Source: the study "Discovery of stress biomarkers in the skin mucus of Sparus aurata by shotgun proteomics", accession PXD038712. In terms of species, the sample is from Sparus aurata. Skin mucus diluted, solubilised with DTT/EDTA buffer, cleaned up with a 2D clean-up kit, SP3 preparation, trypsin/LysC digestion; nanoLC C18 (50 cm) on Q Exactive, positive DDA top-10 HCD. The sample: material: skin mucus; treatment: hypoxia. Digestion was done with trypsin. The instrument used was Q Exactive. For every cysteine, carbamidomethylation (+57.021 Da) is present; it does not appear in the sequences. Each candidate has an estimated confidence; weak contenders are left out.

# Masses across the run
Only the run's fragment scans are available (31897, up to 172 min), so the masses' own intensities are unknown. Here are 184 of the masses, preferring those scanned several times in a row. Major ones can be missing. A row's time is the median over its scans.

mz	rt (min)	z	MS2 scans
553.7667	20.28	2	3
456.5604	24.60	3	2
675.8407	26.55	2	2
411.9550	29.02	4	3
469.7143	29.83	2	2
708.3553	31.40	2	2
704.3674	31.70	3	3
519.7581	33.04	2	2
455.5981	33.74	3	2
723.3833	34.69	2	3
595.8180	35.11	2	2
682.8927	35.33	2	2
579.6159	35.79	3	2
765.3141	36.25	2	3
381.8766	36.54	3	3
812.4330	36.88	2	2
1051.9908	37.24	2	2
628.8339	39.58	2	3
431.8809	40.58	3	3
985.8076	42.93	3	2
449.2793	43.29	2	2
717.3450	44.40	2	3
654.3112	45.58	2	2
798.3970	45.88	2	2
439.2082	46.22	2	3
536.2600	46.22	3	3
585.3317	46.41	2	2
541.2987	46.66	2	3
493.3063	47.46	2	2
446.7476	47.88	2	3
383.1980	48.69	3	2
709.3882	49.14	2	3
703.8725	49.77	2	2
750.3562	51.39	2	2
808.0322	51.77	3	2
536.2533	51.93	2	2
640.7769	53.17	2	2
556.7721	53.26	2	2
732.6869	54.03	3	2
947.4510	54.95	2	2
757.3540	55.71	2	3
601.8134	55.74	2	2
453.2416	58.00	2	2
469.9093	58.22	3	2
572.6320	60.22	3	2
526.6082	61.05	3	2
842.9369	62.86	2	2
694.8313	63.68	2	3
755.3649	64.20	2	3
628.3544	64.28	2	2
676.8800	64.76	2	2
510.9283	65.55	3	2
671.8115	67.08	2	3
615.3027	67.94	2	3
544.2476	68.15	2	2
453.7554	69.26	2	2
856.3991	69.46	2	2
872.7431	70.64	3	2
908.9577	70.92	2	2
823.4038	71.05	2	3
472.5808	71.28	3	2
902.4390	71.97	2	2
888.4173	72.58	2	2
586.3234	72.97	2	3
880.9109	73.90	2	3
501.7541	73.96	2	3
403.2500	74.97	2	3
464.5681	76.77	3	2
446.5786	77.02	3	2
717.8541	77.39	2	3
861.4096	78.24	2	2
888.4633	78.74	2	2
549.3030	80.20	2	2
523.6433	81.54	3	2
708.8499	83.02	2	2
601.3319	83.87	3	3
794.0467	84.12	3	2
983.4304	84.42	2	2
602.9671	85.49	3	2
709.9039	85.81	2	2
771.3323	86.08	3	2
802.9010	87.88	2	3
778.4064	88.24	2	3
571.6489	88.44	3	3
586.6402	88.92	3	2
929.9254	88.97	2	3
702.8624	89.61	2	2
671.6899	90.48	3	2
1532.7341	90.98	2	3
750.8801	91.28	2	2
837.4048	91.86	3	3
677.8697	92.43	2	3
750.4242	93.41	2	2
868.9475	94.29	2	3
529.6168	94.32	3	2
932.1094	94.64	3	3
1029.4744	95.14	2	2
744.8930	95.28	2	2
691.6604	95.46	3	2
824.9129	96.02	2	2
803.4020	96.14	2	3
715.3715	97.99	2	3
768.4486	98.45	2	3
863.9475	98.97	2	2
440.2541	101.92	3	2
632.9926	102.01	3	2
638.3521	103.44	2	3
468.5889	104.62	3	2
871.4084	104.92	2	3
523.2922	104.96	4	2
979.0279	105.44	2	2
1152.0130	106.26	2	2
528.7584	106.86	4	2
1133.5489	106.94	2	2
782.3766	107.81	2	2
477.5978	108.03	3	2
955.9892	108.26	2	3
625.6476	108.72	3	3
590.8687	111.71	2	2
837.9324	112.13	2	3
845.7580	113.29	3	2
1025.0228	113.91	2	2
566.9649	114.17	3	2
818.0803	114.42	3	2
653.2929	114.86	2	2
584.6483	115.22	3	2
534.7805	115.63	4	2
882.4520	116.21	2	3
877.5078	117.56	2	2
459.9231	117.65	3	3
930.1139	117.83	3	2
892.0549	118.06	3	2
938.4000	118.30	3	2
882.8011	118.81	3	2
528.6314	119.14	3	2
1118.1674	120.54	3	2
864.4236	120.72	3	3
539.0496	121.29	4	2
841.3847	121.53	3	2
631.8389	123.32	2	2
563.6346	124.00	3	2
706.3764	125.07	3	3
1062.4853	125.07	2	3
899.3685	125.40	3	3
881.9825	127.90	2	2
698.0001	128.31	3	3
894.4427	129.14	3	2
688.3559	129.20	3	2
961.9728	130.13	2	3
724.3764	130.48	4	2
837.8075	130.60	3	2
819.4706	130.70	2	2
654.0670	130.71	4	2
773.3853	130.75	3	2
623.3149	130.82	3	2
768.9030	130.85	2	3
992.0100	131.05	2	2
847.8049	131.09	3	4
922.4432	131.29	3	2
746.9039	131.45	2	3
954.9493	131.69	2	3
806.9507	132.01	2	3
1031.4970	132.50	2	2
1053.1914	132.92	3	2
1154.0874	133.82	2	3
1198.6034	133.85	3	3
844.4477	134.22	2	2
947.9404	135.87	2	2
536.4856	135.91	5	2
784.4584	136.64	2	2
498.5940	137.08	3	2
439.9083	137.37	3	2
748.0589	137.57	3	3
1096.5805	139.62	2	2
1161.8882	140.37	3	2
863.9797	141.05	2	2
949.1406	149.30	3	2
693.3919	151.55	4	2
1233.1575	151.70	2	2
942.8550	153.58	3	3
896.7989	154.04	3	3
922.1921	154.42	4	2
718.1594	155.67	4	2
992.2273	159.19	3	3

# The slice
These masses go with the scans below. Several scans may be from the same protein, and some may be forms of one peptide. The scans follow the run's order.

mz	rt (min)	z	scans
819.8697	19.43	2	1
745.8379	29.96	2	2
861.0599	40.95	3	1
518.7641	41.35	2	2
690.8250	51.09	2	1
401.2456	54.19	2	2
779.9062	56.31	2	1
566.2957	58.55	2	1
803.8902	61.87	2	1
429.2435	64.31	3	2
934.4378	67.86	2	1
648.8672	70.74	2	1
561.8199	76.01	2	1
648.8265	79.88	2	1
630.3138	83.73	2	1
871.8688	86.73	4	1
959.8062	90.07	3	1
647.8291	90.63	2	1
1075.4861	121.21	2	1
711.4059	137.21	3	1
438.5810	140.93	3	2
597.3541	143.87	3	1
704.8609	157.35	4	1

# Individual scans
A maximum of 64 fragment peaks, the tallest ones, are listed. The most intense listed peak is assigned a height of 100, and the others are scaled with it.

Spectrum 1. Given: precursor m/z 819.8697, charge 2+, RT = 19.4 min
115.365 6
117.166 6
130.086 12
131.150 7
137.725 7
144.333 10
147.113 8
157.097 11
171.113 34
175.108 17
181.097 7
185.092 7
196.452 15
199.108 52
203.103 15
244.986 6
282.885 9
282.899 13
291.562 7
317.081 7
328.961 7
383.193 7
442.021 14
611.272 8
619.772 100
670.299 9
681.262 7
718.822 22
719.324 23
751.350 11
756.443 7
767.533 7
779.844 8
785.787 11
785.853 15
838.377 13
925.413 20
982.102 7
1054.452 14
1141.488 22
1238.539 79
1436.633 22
Ions assigned: 147.11 y1 | 751.35 y7 | 838.38 y8 | 925.41 y9 | 1054.45 y10 | 1141.49 y11 | 1238.54 y12 | 619.77 y12 2+ | 670.30 y13 2+ | 1436.63 y14 | 718.82 y14 2+ | 203.10 b2 | 130.09 y1-NH3 | 185.09 b2-H2O | 383.19 b4-H2O | 175.11 a2 | 171.11 int TP-CO | 181.10 int TP-H2O | 199.11 int TP | 719.32 y14 2+ 13C
Rank 1: TTPTPSESSSTTEGEK 99%

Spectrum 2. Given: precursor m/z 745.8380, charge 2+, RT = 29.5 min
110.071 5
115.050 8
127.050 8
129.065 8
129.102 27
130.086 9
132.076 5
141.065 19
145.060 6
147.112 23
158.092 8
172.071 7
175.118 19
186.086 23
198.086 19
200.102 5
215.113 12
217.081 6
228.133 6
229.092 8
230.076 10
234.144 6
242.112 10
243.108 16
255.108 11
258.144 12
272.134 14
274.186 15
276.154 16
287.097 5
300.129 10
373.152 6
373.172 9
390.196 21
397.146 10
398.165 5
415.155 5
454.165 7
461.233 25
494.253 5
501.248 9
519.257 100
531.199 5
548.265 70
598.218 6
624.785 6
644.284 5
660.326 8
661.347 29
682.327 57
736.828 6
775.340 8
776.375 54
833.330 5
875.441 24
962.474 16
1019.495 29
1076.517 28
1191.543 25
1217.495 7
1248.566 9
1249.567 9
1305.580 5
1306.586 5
Ions assigned: -
Rank 1: unidentified

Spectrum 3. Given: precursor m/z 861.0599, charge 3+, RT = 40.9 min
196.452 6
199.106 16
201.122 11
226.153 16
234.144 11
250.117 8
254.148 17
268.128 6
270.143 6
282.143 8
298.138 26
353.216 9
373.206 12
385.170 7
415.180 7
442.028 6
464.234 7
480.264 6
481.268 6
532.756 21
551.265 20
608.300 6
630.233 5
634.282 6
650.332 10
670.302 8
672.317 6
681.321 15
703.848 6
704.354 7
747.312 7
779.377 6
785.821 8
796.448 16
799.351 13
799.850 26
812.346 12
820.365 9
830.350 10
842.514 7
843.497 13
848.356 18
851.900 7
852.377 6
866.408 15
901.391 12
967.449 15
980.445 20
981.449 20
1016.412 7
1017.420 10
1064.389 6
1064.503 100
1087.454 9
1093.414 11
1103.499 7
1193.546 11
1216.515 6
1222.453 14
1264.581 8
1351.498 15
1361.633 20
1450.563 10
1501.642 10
Ions assigned: 234.14 y2 | 464.23 y4 | 551.27 y5 | 650.33 y6 | 779.38 y7 | 866.41 y8 | 967.45 y9 | 1064.50 y10 | 532.76 y10 2+ | 1193.55 y11 | 1264.58 y12 | 1361.63 y13 | 681.32 y13 2+ | 201.12 b2 | 747.31 b7 | 848.36 b8 | 672.32 y13-H2O 2+ | 830.35 b8-H2O | 820.37 a8 | 298.14 int PAE | 385.17 int SPAE | 415.18 int EPTS
Rank 1: VTTDSNETPTSSPAEPTSEVSTESK 99%

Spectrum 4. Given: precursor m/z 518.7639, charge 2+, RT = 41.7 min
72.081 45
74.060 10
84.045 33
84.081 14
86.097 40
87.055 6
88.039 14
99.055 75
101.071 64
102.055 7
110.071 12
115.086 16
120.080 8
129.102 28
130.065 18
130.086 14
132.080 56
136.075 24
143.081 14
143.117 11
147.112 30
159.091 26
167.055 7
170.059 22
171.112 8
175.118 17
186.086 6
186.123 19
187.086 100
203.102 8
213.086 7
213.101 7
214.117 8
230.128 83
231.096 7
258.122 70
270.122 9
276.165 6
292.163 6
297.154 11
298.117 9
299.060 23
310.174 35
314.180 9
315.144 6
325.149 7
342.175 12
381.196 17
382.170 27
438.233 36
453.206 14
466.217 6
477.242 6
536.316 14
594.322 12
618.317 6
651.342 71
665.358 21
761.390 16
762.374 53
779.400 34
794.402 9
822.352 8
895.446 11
Ions assigned: 147.11 y1 | 310.17 y2 | 438.23 y4 | 594.32 y6 | 651.34 y7 | 779.40 y8 | 258.12 b2 | 129.10 y1-H2O | 130.09 y1-NH3 | 292.16 y2-H2O | 762.37 y8-NH3 | 230.13 a2 | 214.12 int GGV | 342.18 int QGGV | 72.08 imm(V) | 84.05 imm(Q-NH3) | 84.08 imm(K-NH3) | 101.07 imm(Q) | 136.08 imm(Y) | 159.09 imm(W)
Rank 1: AWQGGVGAYK 99%

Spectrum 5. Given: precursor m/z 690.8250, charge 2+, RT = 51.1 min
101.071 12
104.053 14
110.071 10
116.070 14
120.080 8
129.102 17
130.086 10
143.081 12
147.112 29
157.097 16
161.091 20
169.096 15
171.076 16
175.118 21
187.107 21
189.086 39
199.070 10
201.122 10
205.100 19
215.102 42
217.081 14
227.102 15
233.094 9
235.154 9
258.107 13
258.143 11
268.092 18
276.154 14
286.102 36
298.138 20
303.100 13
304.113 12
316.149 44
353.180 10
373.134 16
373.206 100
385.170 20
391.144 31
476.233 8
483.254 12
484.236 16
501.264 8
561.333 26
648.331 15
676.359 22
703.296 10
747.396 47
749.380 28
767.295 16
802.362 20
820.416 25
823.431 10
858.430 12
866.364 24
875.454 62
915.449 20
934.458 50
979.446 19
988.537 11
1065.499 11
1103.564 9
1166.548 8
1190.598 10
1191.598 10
Ions assigned: 147.11 y1 | 276.15 y2 | 373.21 y3 | 501.26 y4 | 648.33 y5 | 749.38 y6 | 820.42 y7 | 934.46 y8 | 1065.50 y9 | 1166.55 y10 | 215.10 b2 | 316.15 b3 | 129.10 y1-H2O | 130.09 y1-NH3 | 258.14 y2-H2O | 483.25 y4-H2O | 484.24 y4-NH3 | 298.14 b3-H2O | 187.11 a2 | 101.07 imm(Q) | 104.05 imm(M) | 120.08 imm(F)
Rank 1: VDTMNATFQPEK 99%
Probably co-isolated: STSDIQADSSVLR [z=2] - 175.12 y1 | 189.09 b2 | 391.14 b4 | 561.33 y5 | 676.36 y6 | 747.40 y7 | 875.45 y8 | 988.54 y9 | 1103.56 y10 | 1190.60 y11

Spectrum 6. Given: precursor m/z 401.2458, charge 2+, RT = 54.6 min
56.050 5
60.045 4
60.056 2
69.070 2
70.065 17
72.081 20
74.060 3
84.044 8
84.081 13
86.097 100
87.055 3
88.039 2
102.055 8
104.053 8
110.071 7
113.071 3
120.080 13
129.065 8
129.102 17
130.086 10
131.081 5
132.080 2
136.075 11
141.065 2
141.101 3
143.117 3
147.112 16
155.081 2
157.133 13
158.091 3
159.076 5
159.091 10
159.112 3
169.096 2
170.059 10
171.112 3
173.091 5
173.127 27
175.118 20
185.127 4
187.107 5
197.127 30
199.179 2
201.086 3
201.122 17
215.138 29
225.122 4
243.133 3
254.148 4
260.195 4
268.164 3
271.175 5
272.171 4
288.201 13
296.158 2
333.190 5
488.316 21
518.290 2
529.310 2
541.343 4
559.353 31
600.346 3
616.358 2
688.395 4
Ions assigned: 175.12 y1 | 288.20 y2 | 488.32 y4 | 559.35 y5 | 243.13 b2 | 158.09 y1-NH3 | 271.18 y2-NH3 | 541.34 y5-H2O | 225.12 b2-H2O | 296.16 b3-H2O | 102.06 a1 | 215.14 a2 | 131.08 int AS-CO | 141.07 int AS-H2O | 157.13 int IA-CO | 159.08 int AS | 173.13 int SL-CO | 185.13 int IA | 201.12 int SL | 60.05 imm(S) | 84.04 imm(E-H2O) | 86.10 imm(L/I)
Rank 1: EIASLIR 35%; LSNLAVGK 20%
Different peptides fit this precursor.

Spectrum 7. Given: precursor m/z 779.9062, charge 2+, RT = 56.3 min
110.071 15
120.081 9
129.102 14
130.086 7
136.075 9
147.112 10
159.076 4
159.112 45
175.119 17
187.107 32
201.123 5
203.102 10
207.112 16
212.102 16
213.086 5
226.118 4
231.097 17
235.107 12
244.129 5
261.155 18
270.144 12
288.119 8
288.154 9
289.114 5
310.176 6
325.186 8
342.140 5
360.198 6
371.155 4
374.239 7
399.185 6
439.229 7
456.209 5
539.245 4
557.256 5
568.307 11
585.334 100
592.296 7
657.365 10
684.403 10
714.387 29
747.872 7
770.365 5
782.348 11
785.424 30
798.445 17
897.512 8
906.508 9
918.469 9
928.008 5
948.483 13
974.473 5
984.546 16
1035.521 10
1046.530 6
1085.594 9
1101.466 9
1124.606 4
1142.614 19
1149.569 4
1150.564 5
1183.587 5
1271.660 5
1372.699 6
Ions assigned: 147.11 y1 | 261.16 y2 | 374.24 y3 | 585.33 y5 | 684.40 y6 | 798.45 y7 | 897.51 y8 | 984.55 y9 | 1085.59 y10 | 1142.61 y11 | 1271.66 y12 | 1372.70 y13 | 187.11 b2 | 288.15 b3 | 974.47 b10 | 129.10 y1-H2O | 130.09 y1-NH3 | 244.13 y2-NH3 | 568.31 y5-NH3 | 1124.61 y11-H2O | 270.14 b3-H2O | 399.19 b4-H2O | 456.21 b5-H2O | 557.26 b6-H2O | 159.11 a2 | 159.08 int GT | 201.12 int VT | 203.10 int TE-CO | 212.10 int PN | 213.09 int TE-H2O | 231.10 int TE | 288.12 int TEG | 325.19 int PNI | 439.23 int PNIN
Rank 1: SVTEGTSVNVPNINK 99%
Probably co-isolated: SFSSNSYAGPSINAR [z=2] - 175.12 y1 | 235.11 b2 | 360.20 y3 | 657.37 y6 | 714.39 y7 | 785.42 y8 | 948.48 y9 | 1035.52 y10

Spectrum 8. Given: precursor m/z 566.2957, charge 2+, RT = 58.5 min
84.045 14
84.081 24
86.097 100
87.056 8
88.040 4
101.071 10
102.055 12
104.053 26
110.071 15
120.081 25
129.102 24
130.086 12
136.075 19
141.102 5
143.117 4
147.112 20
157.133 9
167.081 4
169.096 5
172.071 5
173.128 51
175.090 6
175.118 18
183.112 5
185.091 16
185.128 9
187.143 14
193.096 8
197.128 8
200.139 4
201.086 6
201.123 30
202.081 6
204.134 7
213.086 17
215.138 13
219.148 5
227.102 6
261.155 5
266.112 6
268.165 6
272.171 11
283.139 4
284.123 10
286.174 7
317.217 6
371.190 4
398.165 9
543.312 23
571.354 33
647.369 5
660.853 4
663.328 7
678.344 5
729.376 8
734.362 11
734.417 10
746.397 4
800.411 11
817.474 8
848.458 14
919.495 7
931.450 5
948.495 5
Ions assigned: 175.12 y1 | 571.35 y5 | 734.42 y6 | 848.46 y7 | 919.50 y8 | 213.09 b2 | 284.12 b3 | 398.17 b4 | 266.11 b3-H2O | 88.04 a1 | 185.09 a2 | 283.14 int PAN | 86.10 imm(L/I) | 87.06 imm(N) | 136.08 imm(Y)
Rank 1: DPANYPVSIR 99%

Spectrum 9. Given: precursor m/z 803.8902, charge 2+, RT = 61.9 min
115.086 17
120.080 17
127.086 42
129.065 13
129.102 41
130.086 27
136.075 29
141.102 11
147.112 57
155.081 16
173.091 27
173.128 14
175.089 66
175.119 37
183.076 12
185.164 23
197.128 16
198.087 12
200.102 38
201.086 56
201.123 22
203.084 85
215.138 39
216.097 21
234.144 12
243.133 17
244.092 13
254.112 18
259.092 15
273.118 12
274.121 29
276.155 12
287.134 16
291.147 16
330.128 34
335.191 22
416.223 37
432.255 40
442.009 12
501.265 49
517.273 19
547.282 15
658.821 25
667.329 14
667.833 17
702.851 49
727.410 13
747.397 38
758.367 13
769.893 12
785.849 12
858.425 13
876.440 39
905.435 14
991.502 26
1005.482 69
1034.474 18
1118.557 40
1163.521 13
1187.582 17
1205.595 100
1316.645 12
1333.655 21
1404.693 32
Ions assigned: 147.11 y1 | 276.16 y2 | 432.26 y3 | 547.28 y4 | 747.40 y6 | 876.44 y7 | 1005.48 y8 | 1118.56 y9 | 1205.60 y10 | 1333.66 y11 | 667.33 y11 2+ | 1404.69 y12 | 702.85 y12 2+ | 203.08 b2 | 274.12 b3 | 129.10 y1-H2O | 130.09 y1-NH3 | 858.43 y7-H2O | 1187.58 y10-H2O | 658.82 y11-NH3 2+ | 175.09 a2 | 173.13 int SL-CO | 198.09 int QS-H2O | 200.10 int AQ | 201.12 int SL | 215.14 int LE-CO | 216.10 int QS | 243.13 int LE | 259.09 int EE | 287.13 int AQS | 667.83 y11 2+ 13C
Rank 1: AMAQSLEESLDREK 99%

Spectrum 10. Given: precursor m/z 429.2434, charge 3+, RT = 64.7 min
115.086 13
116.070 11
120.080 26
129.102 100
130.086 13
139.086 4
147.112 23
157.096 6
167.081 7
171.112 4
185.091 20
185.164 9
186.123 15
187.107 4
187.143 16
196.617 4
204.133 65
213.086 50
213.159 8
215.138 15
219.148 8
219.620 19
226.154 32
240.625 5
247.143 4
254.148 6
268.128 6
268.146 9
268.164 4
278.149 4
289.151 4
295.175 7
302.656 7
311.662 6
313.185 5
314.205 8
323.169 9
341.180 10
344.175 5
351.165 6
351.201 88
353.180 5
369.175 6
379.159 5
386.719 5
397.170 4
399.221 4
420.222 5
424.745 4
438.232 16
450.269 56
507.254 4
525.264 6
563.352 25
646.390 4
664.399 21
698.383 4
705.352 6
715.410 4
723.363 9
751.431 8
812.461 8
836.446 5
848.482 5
Ions assigned: 147.11 y1 | 204.13 y2 | 351.20 y3 | 450.27 y4 | 563.35 y5 | 664.40 y6 | 751.43 y7 | 848.48 y8 | 424.75 y8 2+ | 226.15 b2 | 438.23 b4 | 219.62 b4 2+ | 268.15 b5 2+ | 311.66 b6 2+ | 723.36 b7 | 836.45 b8 | 129.10 y1-H2O | 130.09 y1-NH3 | 186.12 y2-H2O | 187.11 y2-NH3 | 646.39 y6-H2O | 420.22 b4-H2O | 302.66 b6-H2O 2+ | 705.35 b7-H2O | 353.18 b7-H2O 2+ | 157.10 int PS-CO | 167.08 int PS-H2O | 185.09 int PS | 185.16 int LV-CO | 187.14 int TL-CO | 213.09 int PD | 213.16 int LV | 215.14 int TL | 219.15 int VF-CO | 247.14 int VF | 314.21 int TLV | 341.18 int KPD | 397.17 int PDPS | 399.22 int PSTL | 120.08 imm(F)
Rank 1: PKPDPSTLVFGK 99%

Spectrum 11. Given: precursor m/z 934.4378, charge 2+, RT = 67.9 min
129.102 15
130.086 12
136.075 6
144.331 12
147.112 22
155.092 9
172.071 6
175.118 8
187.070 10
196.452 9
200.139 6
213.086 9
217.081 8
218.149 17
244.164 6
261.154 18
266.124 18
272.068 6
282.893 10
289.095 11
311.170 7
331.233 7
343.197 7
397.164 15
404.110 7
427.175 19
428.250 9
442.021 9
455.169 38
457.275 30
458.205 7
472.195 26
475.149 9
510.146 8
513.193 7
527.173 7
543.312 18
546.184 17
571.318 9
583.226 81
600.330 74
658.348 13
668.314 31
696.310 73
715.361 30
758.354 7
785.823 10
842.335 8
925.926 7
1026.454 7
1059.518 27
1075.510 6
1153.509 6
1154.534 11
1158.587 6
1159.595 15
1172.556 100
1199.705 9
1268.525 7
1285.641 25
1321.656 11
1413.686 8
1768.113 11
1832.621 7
Ions assigned: 147.11 y1 | 218.15 y2 | 331.23 y3 | 543.31 y5 | 600.33 y6 | 715.36 y7 | 1075.51 y10 | 1172.56 y11 | 1285.64 y12 | 1413.69 y13 | 187.07 b2 | 455.17 b4 | 583.23 b5 | 696.31 b6 | 1153.51 b10 | 1268.53 b11 | 129.10 y1-H2O | 130.09 y1-NH3 | 200.14 y2-H2O | 428.25 y4-H2O | 1154.53 y11-H2O | 427.18 a4 | 668.31 a6 | 925.93 precursor-NH3 2+ | 213.09 int PD | 266.12 int HQ | 397.16 int MHQ | 458.21 int PTMQ
Rank 1: GEMHQIPTMQN[+0.9840]GPDLAK 99%

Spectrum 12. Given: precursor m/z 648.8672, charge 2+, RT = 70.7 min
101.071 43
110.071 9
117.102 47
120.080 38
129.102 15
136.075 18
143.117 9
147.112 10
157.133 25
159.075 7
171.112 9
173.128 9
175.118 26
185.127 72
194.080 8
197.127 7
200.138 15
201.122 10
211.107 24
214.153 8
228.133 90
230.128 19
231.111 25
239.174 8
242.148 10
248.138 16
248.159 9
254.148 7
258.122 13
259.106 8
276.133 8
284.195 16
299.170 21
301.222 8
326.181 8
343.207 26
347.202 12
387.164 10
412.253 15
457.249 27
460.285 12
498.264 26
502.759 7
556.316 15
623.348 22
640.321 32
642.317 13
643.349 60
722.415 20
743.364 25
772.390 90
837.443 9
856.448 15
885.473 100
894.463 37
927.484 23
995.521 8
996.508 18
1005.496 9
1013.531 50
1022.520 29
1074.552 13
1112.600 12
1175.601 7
Ions assigned: 175.12 y1 | 343.21 y3 | 457.25 y4 | 556.32 y5 | 643.35 y6 | 772.39 y7 | 885.47 y8 | 1013.53 y9 | 1112.60 y10 | 185.13 b2 | 284.20 b3 | 412.25 b4 | 326.18 y3-NH3 | 995.52 y9-H2O | 996.51 y9-NH3 | 498.26 y9-H2O 2+ | 157.13 a2 | 143.12 int AV-CO | 171.11 int AV | 200.14 int VQ-CO | 214.15 int QL-CO | 228.13 int VQ | 242.15 int QL | 299.17 int AVQ | 101.07 imm(Q)
Rank 1: LAVQLESVNPAR 99%
Probably co-isolated: QFQGDVYLTAR [z=2] - 276.13 b2 | 347.20 y3 | 460.29 y4 | 623.35 y5 | 722.42 y6 | 837.44 y7 | 894.46 y8 | 1022.52 y9

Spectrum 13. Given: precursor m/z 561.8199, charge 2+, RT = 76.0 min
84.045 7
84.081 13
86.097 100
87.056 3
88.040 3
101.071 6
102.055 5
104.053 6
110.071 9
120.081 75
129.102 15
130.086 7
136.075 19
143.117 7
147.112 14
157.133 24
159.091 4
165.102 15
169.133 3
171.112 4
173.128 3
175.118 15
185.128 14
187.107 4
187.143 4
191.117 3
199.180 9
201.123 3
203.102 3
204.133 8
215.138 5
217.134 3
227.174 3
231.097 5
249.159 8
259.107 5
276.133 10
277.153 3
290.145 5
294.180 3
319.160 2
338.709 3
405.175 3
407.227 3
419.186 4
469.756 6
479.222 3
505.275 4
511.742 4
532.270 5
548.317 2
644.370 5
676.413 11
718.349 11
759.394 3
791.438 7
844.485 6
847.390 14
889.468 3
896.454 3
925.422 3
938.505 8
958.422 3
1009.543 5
Ions assigned: 147.11 y1 | 407.23 y3 | 676.41 y5 | 338.71 y5 2+ | 791.44 y6 | 938.51 y7 | 469.76 y7 2+ | 1009.54 y8 | 505.28 y8 2+ | 185.13 b2 | 129.10 y1-H2O | 130.09 y1-NH3 | 157.13 a2 | 84.08 imm(K-NH3) | 86.10 imm(L/I) | 88.04 imm(D) | 120.08 imm(F) | 136.08 imm(Y)
Rank 1: LAFDIRPYK 99%

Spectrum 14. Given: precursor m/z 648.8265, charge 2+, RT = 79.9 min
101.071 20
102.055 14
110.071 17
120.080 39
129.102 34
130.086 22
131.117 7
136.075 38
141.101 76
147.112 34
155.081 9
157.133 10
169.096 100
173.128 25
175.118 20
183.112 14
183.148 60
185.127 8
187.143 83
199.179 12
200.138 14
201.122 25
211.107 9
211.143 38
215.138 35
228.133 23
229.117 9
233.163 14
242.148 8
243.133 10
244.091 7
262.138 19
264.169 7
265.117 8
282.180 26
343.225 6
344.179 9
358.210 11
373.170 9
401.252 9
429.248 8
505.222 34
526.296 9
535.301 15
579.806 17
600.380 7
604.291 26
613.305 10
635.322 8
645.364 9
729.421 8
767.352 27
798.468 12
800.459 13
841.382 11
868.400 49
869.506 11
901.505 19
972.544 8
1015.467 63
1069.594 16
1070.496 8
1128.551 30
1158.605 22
Ions assigned: 147.11 y1 | 262.14 y2 | 505.22 y4 | 604.29 y5 | 767.35 y6 | 868.40 y7 | 1015.47 y8 | 1128.55 y9 | 613.31 y10 2+ | 169.10 b2 | 282.18 b3 | 429.25 b4 | 129.10 y1-H2O | 130.09 y1-NH3 | 373.17 y3-H2O | 264.17 b3-H2O | 141.10 a2 | 401.25 a4 | 183.15 int PL-CO | 211.14 int PL | 244.09 int NE | 265.12 int TY | 358.21 int PLF | 102.06 imm(E) | 120.08 imm(F) | 136.08 imm(Y)
Rank 1: APLFTYVNEDK 99%

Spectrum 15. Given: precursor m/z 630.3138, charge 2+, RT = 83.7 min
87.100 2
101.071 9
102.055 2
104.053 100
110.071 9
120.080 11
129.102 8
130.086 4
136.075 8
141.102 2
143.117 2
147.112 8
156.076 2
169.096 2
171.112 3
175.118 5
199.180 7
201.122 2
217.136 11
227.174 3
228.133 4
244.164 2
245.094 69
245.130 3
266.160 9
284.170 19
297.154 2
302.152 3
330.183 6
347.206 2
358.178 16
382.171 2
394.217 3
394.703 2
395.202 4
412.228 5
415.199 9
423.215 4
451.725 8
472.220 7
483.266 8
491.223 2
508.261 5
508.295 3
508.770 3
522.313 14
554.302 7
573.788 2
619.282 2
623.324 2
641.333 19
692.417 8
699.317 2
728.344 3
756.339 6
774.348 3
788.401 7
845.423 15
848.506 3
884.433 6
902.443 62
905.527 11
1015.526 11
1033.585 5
Ions assigned: 147.11 y1 | 284.17 y2 | 412.23 y3 | 483.27 y4 | 554.30 y5 | 641.33 y6 | 788.40 y7 | 394.70 y7 2+ | 845.42 y8 | 423.22 y8 2+ | 902.44 y9 | 451.73 y9 2+ | 1015.53 y10 | 573.79 y11 2+ | 245.09 b2 | 358.18 b3 | 415.20 b4 | 472.22 b5 | 619.28 b6 | 129.10 y1-H2O | 130.09 y1-NH3 | 266.16 y2-H2O | 394.22 y3-H2O | 395.20 y3-NH3 | 623.32 y6-H2O | 884.43 y9-H2O | 330.18 a3 | 143.12 int LG-CO | 171.11 int LG | 217.14 int ML-CO | 228.13 int LGG | 245.13 int ML | 302.15 int MLG | 101.07 imm(Q) | 104.05 imm(M) | 110.07 imm(H) | 120.08 imm(F)
Rank 1: [+42.0106]-AMLGGFSAAQHK 99%

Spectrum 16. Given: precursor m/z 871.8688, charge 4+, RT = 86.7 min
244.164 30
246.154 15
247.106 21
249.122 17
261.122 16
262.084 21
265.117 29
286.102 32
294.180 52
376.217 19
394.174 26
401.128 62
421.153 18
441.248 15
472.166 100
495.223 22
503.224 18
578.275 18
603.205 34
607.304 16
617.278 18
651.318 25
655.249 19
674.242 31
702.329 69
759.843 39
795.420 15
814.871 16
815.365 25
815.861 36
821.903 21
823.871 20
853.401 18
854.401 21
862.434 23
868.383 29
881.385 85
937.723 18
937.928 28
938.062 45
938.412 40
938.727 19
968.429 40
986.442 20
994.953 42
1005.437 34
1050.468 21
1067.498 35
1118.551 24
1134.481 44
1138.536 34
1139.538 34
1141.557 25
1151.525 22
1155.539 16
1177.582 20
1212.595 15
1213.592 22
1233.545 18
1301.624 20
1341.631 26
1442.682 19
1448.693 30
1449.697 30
Ions assigned: 246.15 y2 | 607.30 y5 | 868.38 y7 | 1005.44 y8 | 503.22 y8 2+ | 1134.48 y9 | 1233.55 y10 | 617.28 y10 2+ | 702.33 y12 2+ | 759.84 y13 2+ | 823.87 y14 2+ | 881.39 y15 2+ | 937.93 y16 2+ | 994.95 y17 2+ | 937.72 y23 3+ | 265.12 b2 | 814.87 y14-H2O 2+ | 815.37 y14-NH3 2+ | 986.44 y17-NH3 2+ | 1050.47 y18-NH3 2+ | 247.11 b2-H2O | 394.17 b3-H2O | 495.22 b4-H2O | 655.25 b5-H2O | 421.15 int CPY | 815.86 y14-NH3 2+ 13C | 938.06 y23 3+ 13C
Rank 1: YTFTCPYCNCQNLDQDGLVEHCTSHHAR selected as M+1 95%

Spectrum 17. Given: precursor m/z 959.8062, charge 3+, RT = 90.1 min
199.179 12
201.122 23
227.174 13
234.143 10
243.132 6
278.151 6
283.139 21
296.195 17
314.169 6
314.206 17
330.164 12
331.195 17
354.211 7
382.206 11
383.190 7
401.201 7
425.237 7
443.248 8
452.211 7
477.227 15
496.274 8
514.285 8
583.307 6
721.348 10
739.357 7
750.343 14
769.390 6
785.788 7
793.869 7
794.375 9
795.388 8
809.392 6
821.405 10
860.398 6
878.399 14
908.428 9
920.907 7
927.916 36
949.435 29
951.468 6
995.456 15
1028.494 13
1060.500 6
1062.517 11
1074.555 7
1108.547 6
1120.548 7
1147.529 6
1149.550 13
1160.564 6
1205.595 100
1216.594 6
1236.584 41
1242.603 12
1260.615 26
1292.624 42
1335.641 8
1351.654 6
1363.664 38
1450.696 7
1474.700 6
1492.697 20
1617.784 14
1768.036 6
Ions assigned: 234.14 y2 | 477.23 y4 | 750.34 y6 | 878.40 y7 | 949.44 y8 | 1062.52 y9 | 1149.55 y10 | 1236.58 y11 | 1335.64 y12 | 1617.78 y15 | 809.39 y15 2+ | 201.12 b2 | 1260.62 b13 | 821.41 b17 2+ | 1242.60 b13-H2O | 283.14 int PAN | 382.21 int PANV | 383.19 int PSPT
Rank 1: ISPSHPPSPTSATPANVSSLAQCINESK 90%

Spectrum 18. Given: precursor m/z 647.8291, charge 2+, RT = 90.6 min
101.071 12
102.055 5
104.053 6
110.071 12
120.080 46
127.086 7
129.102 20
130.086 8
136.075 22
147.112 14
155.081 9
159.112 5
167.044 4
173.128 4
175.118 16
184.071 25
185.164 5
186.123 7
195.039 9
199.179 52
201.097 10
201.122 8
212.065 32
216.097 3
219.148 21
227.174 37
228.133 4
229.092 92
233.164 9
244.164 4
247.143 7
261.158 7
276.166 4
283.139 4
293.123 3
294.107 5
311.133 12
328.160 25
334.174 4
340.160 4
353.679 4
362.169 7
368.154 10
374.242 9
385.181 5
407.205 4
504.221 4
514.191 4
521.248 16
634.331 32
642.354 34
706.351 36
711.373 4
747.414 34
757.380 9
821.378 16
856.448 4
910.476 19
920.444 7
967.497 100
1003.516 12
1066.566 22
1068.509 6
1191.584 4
Ions assigned: 175.12 y1 | 276.17 y2 | 407.21 y3 | 521.25 y4 | 634.33 y5 | 747.41 y6 | 910.48 y7 | 967.50 y8 | 1066.57 y9 | 229.09 b2 | 328.16 b3 | 385.18 b4 | 504.22 y4-NH3 | 212.07 b2-NH3 | 311.13 b3-NH3 | 368.15 b4-NH3 | 757.38 b7-NH3 | 201.10 a2 | 199.18 int IL-CO | 227.17 int IL | 228.13 int LN | 334.17 int GYI | 104.05 imm(M) | 136.08 imm(Y)
Rank 1: NNVGYILNMTR 99%

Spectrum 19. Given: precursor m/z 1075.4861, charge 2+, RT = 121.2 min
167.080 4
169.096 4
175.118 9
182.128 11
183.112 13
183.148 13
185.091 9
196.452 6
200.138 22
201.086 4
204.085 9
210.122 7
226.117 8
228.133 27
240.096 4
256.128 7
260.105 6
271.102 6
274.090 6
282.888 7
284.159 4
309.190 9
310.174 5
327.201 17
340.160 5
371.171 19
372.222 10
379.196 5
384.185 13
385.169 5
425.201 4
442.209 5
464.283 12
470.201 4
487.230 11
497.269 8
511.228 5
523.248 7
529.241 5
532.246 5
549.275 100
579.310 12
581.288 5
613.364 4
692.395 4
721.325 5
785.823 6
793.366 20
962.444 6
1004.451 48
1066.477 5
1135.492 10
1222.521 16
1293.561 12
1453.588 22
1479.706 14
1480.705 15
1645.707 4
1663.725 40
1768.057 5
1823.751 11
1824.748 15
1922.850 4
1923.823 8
Ions assigned: 175.12 y1 | 549.28 y4 | 721.33 y6 | 1004.45 y8 | 1135.49 y9 | 1222.52 y10 | 1293.56 y11 | 1453.59 y12 | 1663.73 y14 | 1823.75 y15 | 228.13 b2 | 327.20 b3 | 487.23 b4 | 532.25 y4-NH3 | 1645.71 y14-H2O | 210.12 b2-H2O | 309.19 b3-H2O | 310.17 b3-NH3 | 470.20 b4-NH3 | 200.14 a2 | 1066.48 precursor-H2O 2+ | 260.11 int VC | 371.17 int CPI | 442.21 int PICA | 529.24 int PICAS | 1824.75 y15 13C
Rank 1: QVVCPICASMPWGDPNYR 99%

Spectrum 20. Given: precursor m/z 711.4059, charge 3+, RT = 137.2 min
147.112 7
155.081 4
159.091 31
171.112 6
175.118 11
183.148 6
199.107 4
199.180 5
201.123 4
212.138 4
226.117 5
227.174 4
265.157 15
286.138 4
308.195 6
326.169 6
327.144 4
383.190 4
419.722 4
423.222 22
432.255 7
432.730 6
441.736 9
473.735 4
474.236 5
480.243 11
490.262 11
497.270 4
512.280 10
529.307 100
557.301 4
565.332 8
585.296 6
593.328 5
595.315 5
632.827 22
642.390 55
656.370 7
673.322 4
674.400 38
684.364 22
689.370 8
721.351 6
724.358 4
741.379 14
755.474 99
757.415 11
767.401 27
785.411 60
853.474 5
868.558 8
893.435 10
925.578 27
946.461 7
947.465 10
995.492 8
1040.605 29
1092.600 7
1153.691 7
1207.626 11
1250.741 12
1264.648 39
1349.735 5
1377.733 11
Ions assigned: 175.12 y1 | 432.26 y4 | 529.31 y5 | 265.16 y5 2+ | 642.39 y6 | 755.47 y7 | 868.56 y8 | 925.58 y9 | 1040.61 y10 | 1153.69 y11 | 1250.74 y12 | 674.40 y13 2+ | 585.30 b5 | 684.36 b6 | 785.41 b7 | 441.74 b8 2+ | 490.26 b9 2+ | 1092.60 b10 | 1207.63 b11 | 1264.65 b12 | 632.83 b12 2+ | 1377.73 b13 | 689.37 b13 2+ | 512.28 y5-NH3 | 767.40 b7-H2O | 432.73 b8-H2O 2+ | 595.32 b11-H2O 2+ | 557.30 a5 | 656.37 a6 | 757.42 a7 | 1349.74 a13 | 155.08 int PG | 171.11 int GI | 199.11 int TP | 199.18 int II-CO | 201.12 int VT | 227.17 int II | 286.14 int LDG | 308.20 int PPL | 326.17 int PLD | 383.19 int PLDG | 423.22 int PPLD | 480.24 int PPLDG | 593.33 int PPLDGI
Rank 1: GERELVTPPLDGIILPGVTR 99%

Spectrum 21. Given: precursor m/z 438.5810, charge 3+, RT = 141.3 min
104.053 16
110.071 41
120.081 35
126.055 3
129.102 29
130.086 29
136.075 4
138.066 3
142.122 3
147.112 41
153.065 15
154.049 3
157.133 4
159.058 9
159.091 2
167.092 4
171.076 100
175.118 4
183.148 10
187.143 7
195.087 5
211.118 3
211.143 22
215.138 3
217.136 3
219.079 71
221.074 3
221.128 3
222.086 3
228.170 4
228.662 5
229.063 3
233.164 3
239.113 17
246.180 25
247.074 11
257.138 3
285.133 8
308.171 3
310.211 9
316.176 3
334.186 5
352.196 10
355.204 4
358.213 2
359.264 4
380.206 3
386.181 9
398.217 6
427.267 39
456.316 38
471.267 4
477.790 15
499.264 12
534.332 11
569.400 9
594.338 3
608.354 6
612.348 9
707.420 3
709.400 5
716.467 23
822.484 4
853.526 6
Ions assigned: 147.11 y1 | 246.18 y2 | 359.26 y3 | 456.32 y4 | 228.66 y4 2+ | 569.40 y5 | 716.47 y6 | 853.53 y7 | 427.27 y7 2+ | 477.79 y8 2+ | 534.33 y9 2+ | 247.07 b2 | 129.10 y1-H2O | 130.09 y1-NH3 | 228.17 y2-H2O | 229.06 b2-H2O | 219.08 a2 | 183.15 int LP-CO | 187.14 int LT-CO | 211.12 int TH-CO | 211.14 int LP | 215.14 int LT | 239.11 int TH | 257.14 int HF-CO | 285.13 int HF | 310.21 int PLV | 334.19 int LTH-H2O | 352.20 int LTH | 358.21 int FLP | 386.18 int THF | 398.22 int HFL | 499.26 int LTHF | 104.05 imm(M) | 110.07 imm(H) | 120.08 imm(F)
Rank 1: DMLTHFLPLVK 99%

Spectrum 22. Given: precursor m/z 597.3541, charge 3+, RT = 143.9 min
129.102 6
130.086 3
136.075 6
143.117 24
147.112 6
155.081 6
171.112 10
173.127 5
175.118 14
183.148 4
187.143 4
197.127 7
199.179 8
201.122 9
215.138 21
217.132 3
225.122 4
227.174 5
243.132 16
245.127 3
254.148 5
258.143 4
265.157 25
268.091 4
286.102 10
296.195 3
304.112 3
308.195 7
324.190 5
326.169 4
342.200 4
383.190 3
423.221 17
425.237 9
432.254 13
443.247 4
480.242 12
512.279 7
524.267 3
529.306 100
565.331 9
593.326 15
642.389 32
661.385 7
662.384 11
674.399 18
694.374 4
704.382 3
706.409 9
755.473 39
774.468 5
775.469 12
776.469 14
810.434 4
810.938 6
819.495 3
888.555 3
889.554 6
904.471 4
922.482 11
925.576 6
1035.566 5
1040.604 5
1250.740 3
Against scan 20, the neutral mass is about 342.16 Da lighter. Recurring here: scan 20's y5, y5 2+, y6, y7, y9, y10, y12 and y13 2+. Shifted by that mass: scan 20's b6 to 342.20 (b3 here), b7 to 443.25 (b4 here), b12 to 922.48 (b9 here), b13 to 1035.57 (b10 here).
Ions assigned: 175.12 y1 | 432.25 y4 | 529.31 y5 | 265.16 y5 2+ | 642.39 y6 | 755.47 y7 | 925.58 y9 | 1040.60 y10 | 1250.74 y12 | 674.40 y13 2+ | 243.13 b2 | 342.20 b3 | 443.25 b4 | 922.48 b9 | 1035.57 b10 | 512.28 y5-NH3 | 225.12 b2-H2O | 324.19 b3-H2O | 425.24 b4-H2O | 904.47 b9-H2O | 215.14 a2 | 143.12 int GI-CO | 155.08 int PG | 171.11 int GI | 173.13 int VT-CO | 199.18 int II-CO | 201.12 int VT | 227.17 int II | 254.15 int PGV | 258.14 int GVT | 308.20 int PPL | 326.17 int PLD | 383.19 int PLDG | 423.22 int PPLD | 480.24 int PPLDG | 593.33 int PPLDGI
Rank 1: ELVTPPLDGIILPGVTR 99%

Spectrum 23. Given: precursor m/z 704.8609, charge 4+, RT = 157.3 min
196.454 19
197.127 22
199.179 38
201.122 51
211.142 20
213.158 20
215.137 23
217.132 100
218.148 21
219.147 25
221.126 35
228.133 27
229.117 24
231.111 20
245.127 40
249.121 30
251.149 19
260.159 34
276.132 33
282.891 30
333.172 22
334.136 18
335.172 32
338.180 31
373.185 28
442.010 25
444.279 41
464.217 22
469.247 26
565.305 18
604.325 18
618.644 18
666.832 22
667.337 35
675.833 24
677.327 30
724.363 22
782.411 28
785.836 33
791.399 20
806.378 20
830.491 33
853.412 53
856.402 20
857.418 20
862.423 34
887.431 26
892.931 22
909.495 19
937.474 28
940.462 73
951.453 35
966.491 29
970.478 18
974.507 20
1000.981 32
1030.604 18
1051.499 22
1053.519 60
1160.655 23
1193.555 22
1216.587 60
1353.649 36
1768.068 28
Ions assigned: 335.17 y3 | 464.22 y4 | 724.36 y6 | 853.41 y7 | 966.49 y8 | 1053.52 y9 | 1216.59 y10 | 1353.65 y11 | 677.33 y11 2+ | 856.40 y15 2+ | 940.46 y17 2+ | 245.13 b2 | 373.19 b3 | 937.47 b8 | 469.25 b8 2+ | 675.83 b13 2+ | 782.41 b7-H2O | 666.83 b13-H2O 2+ | 667.34 b13-NH3 2+ | 217.13 a2 | 909.50 a8 | 334.14 int FEG | 338.18 int SLH
Rank 1: PFQNLSLHPASSALHYSIELFEGMK 99%

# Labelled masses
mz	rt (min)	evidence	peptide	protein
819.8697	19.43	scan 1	TTPTPSESSSTTEGEK	fam83ha
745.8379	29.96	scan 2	not assigned	-
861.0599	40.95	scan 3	VTTDSNETPTSSPAEPTSEVSTESK	fam83ha
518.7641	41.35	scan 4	AWQGGVGAYK	BCAT2
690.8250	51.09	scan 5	VDTMNATFQPEK	ArfGAP with dual PH domains 1 (A0A671U9X5)
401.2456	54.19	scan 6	EIASLIR (only a guess)	-
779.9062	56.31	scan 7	SVTEGTSVNVPNINK	a variant or close relative of Spau-DAA
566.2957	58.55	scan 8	DPANYPVSIR	TRAPPC4
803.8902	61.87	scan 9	AMAQSLEESLDREK	TPR
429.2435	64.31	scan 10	PKPDPSTLVFGK	BCAT2
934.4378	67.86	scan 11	GEMHQIPTMQN[+0.9840]GPDLAK	BCAT2
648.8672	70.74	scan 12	LAVQLESVNPAR	SSH3
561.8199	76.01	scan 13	LAFDIRPYK	SSH3
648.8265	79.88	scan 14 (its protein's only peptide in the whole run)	APLFTYVNEDK	Uridylate-specific endoribonuclease (A0A671VCX5) (rests on one peptide)
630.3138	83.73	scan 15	[+42.0106]-AMLGGFSAAQHK	RNF114
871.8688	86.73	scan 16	YTFTCPYCNCQNLDQDGLVEHCTSHHAR selected as M+1	RNF114
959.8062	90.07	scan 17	ISPSHPPSPTSATPANVSSLAQCINESK	fam83ha
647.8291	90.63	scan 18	NNVGYILNMTR	SSH3
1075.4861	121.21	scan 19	QVVCPICASMPWGDPNYR	RNF114
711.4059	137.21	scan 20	GERELVTPPLDGIILPGVTR	BCAT2
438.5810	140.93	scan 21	DMLTHFLPLVK	carbonyl reductase (NADPH) (K7P680)
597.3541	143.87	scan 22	ELVTPPLDGIILPGVTR	BCAT2
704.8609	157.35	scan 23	PFQNLSLHPASSALHYSIELFEGMK	BCAT2

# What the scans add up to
- Scans 1, 3 and 17: 3 peptides of Protein FAM83H-like (fam83ha, A0A671XJY7). These scans cover residues 668-683, 967-994 and 1338-1362 of its 1568 residues.
- Scans 4, 10, 11, 20, 22 and 23: 6 peptides of Branched-chain-amino-acid aminotransferase (BCAT2, A0A671XCP9). These scans cover residues 44-55, 79-103, 217-226, 276-295 and 351-367 of its 390 residues.
- Scans 12, 13 and 18: 3 peptides of protein-serine/threonine phosphatase (SSH3, A0A671WYH6). These scans cover residues 91-102, 274-282 and 323-333 of its 521 residues.
- Scans 15, 16 and 19: 3 peptides of E3 ubiquitin-protein ligase RNF114 (RNF114, A0A671WF75). These scans cover residues 2-13, 138-165 and 169-186 of its 227 residues.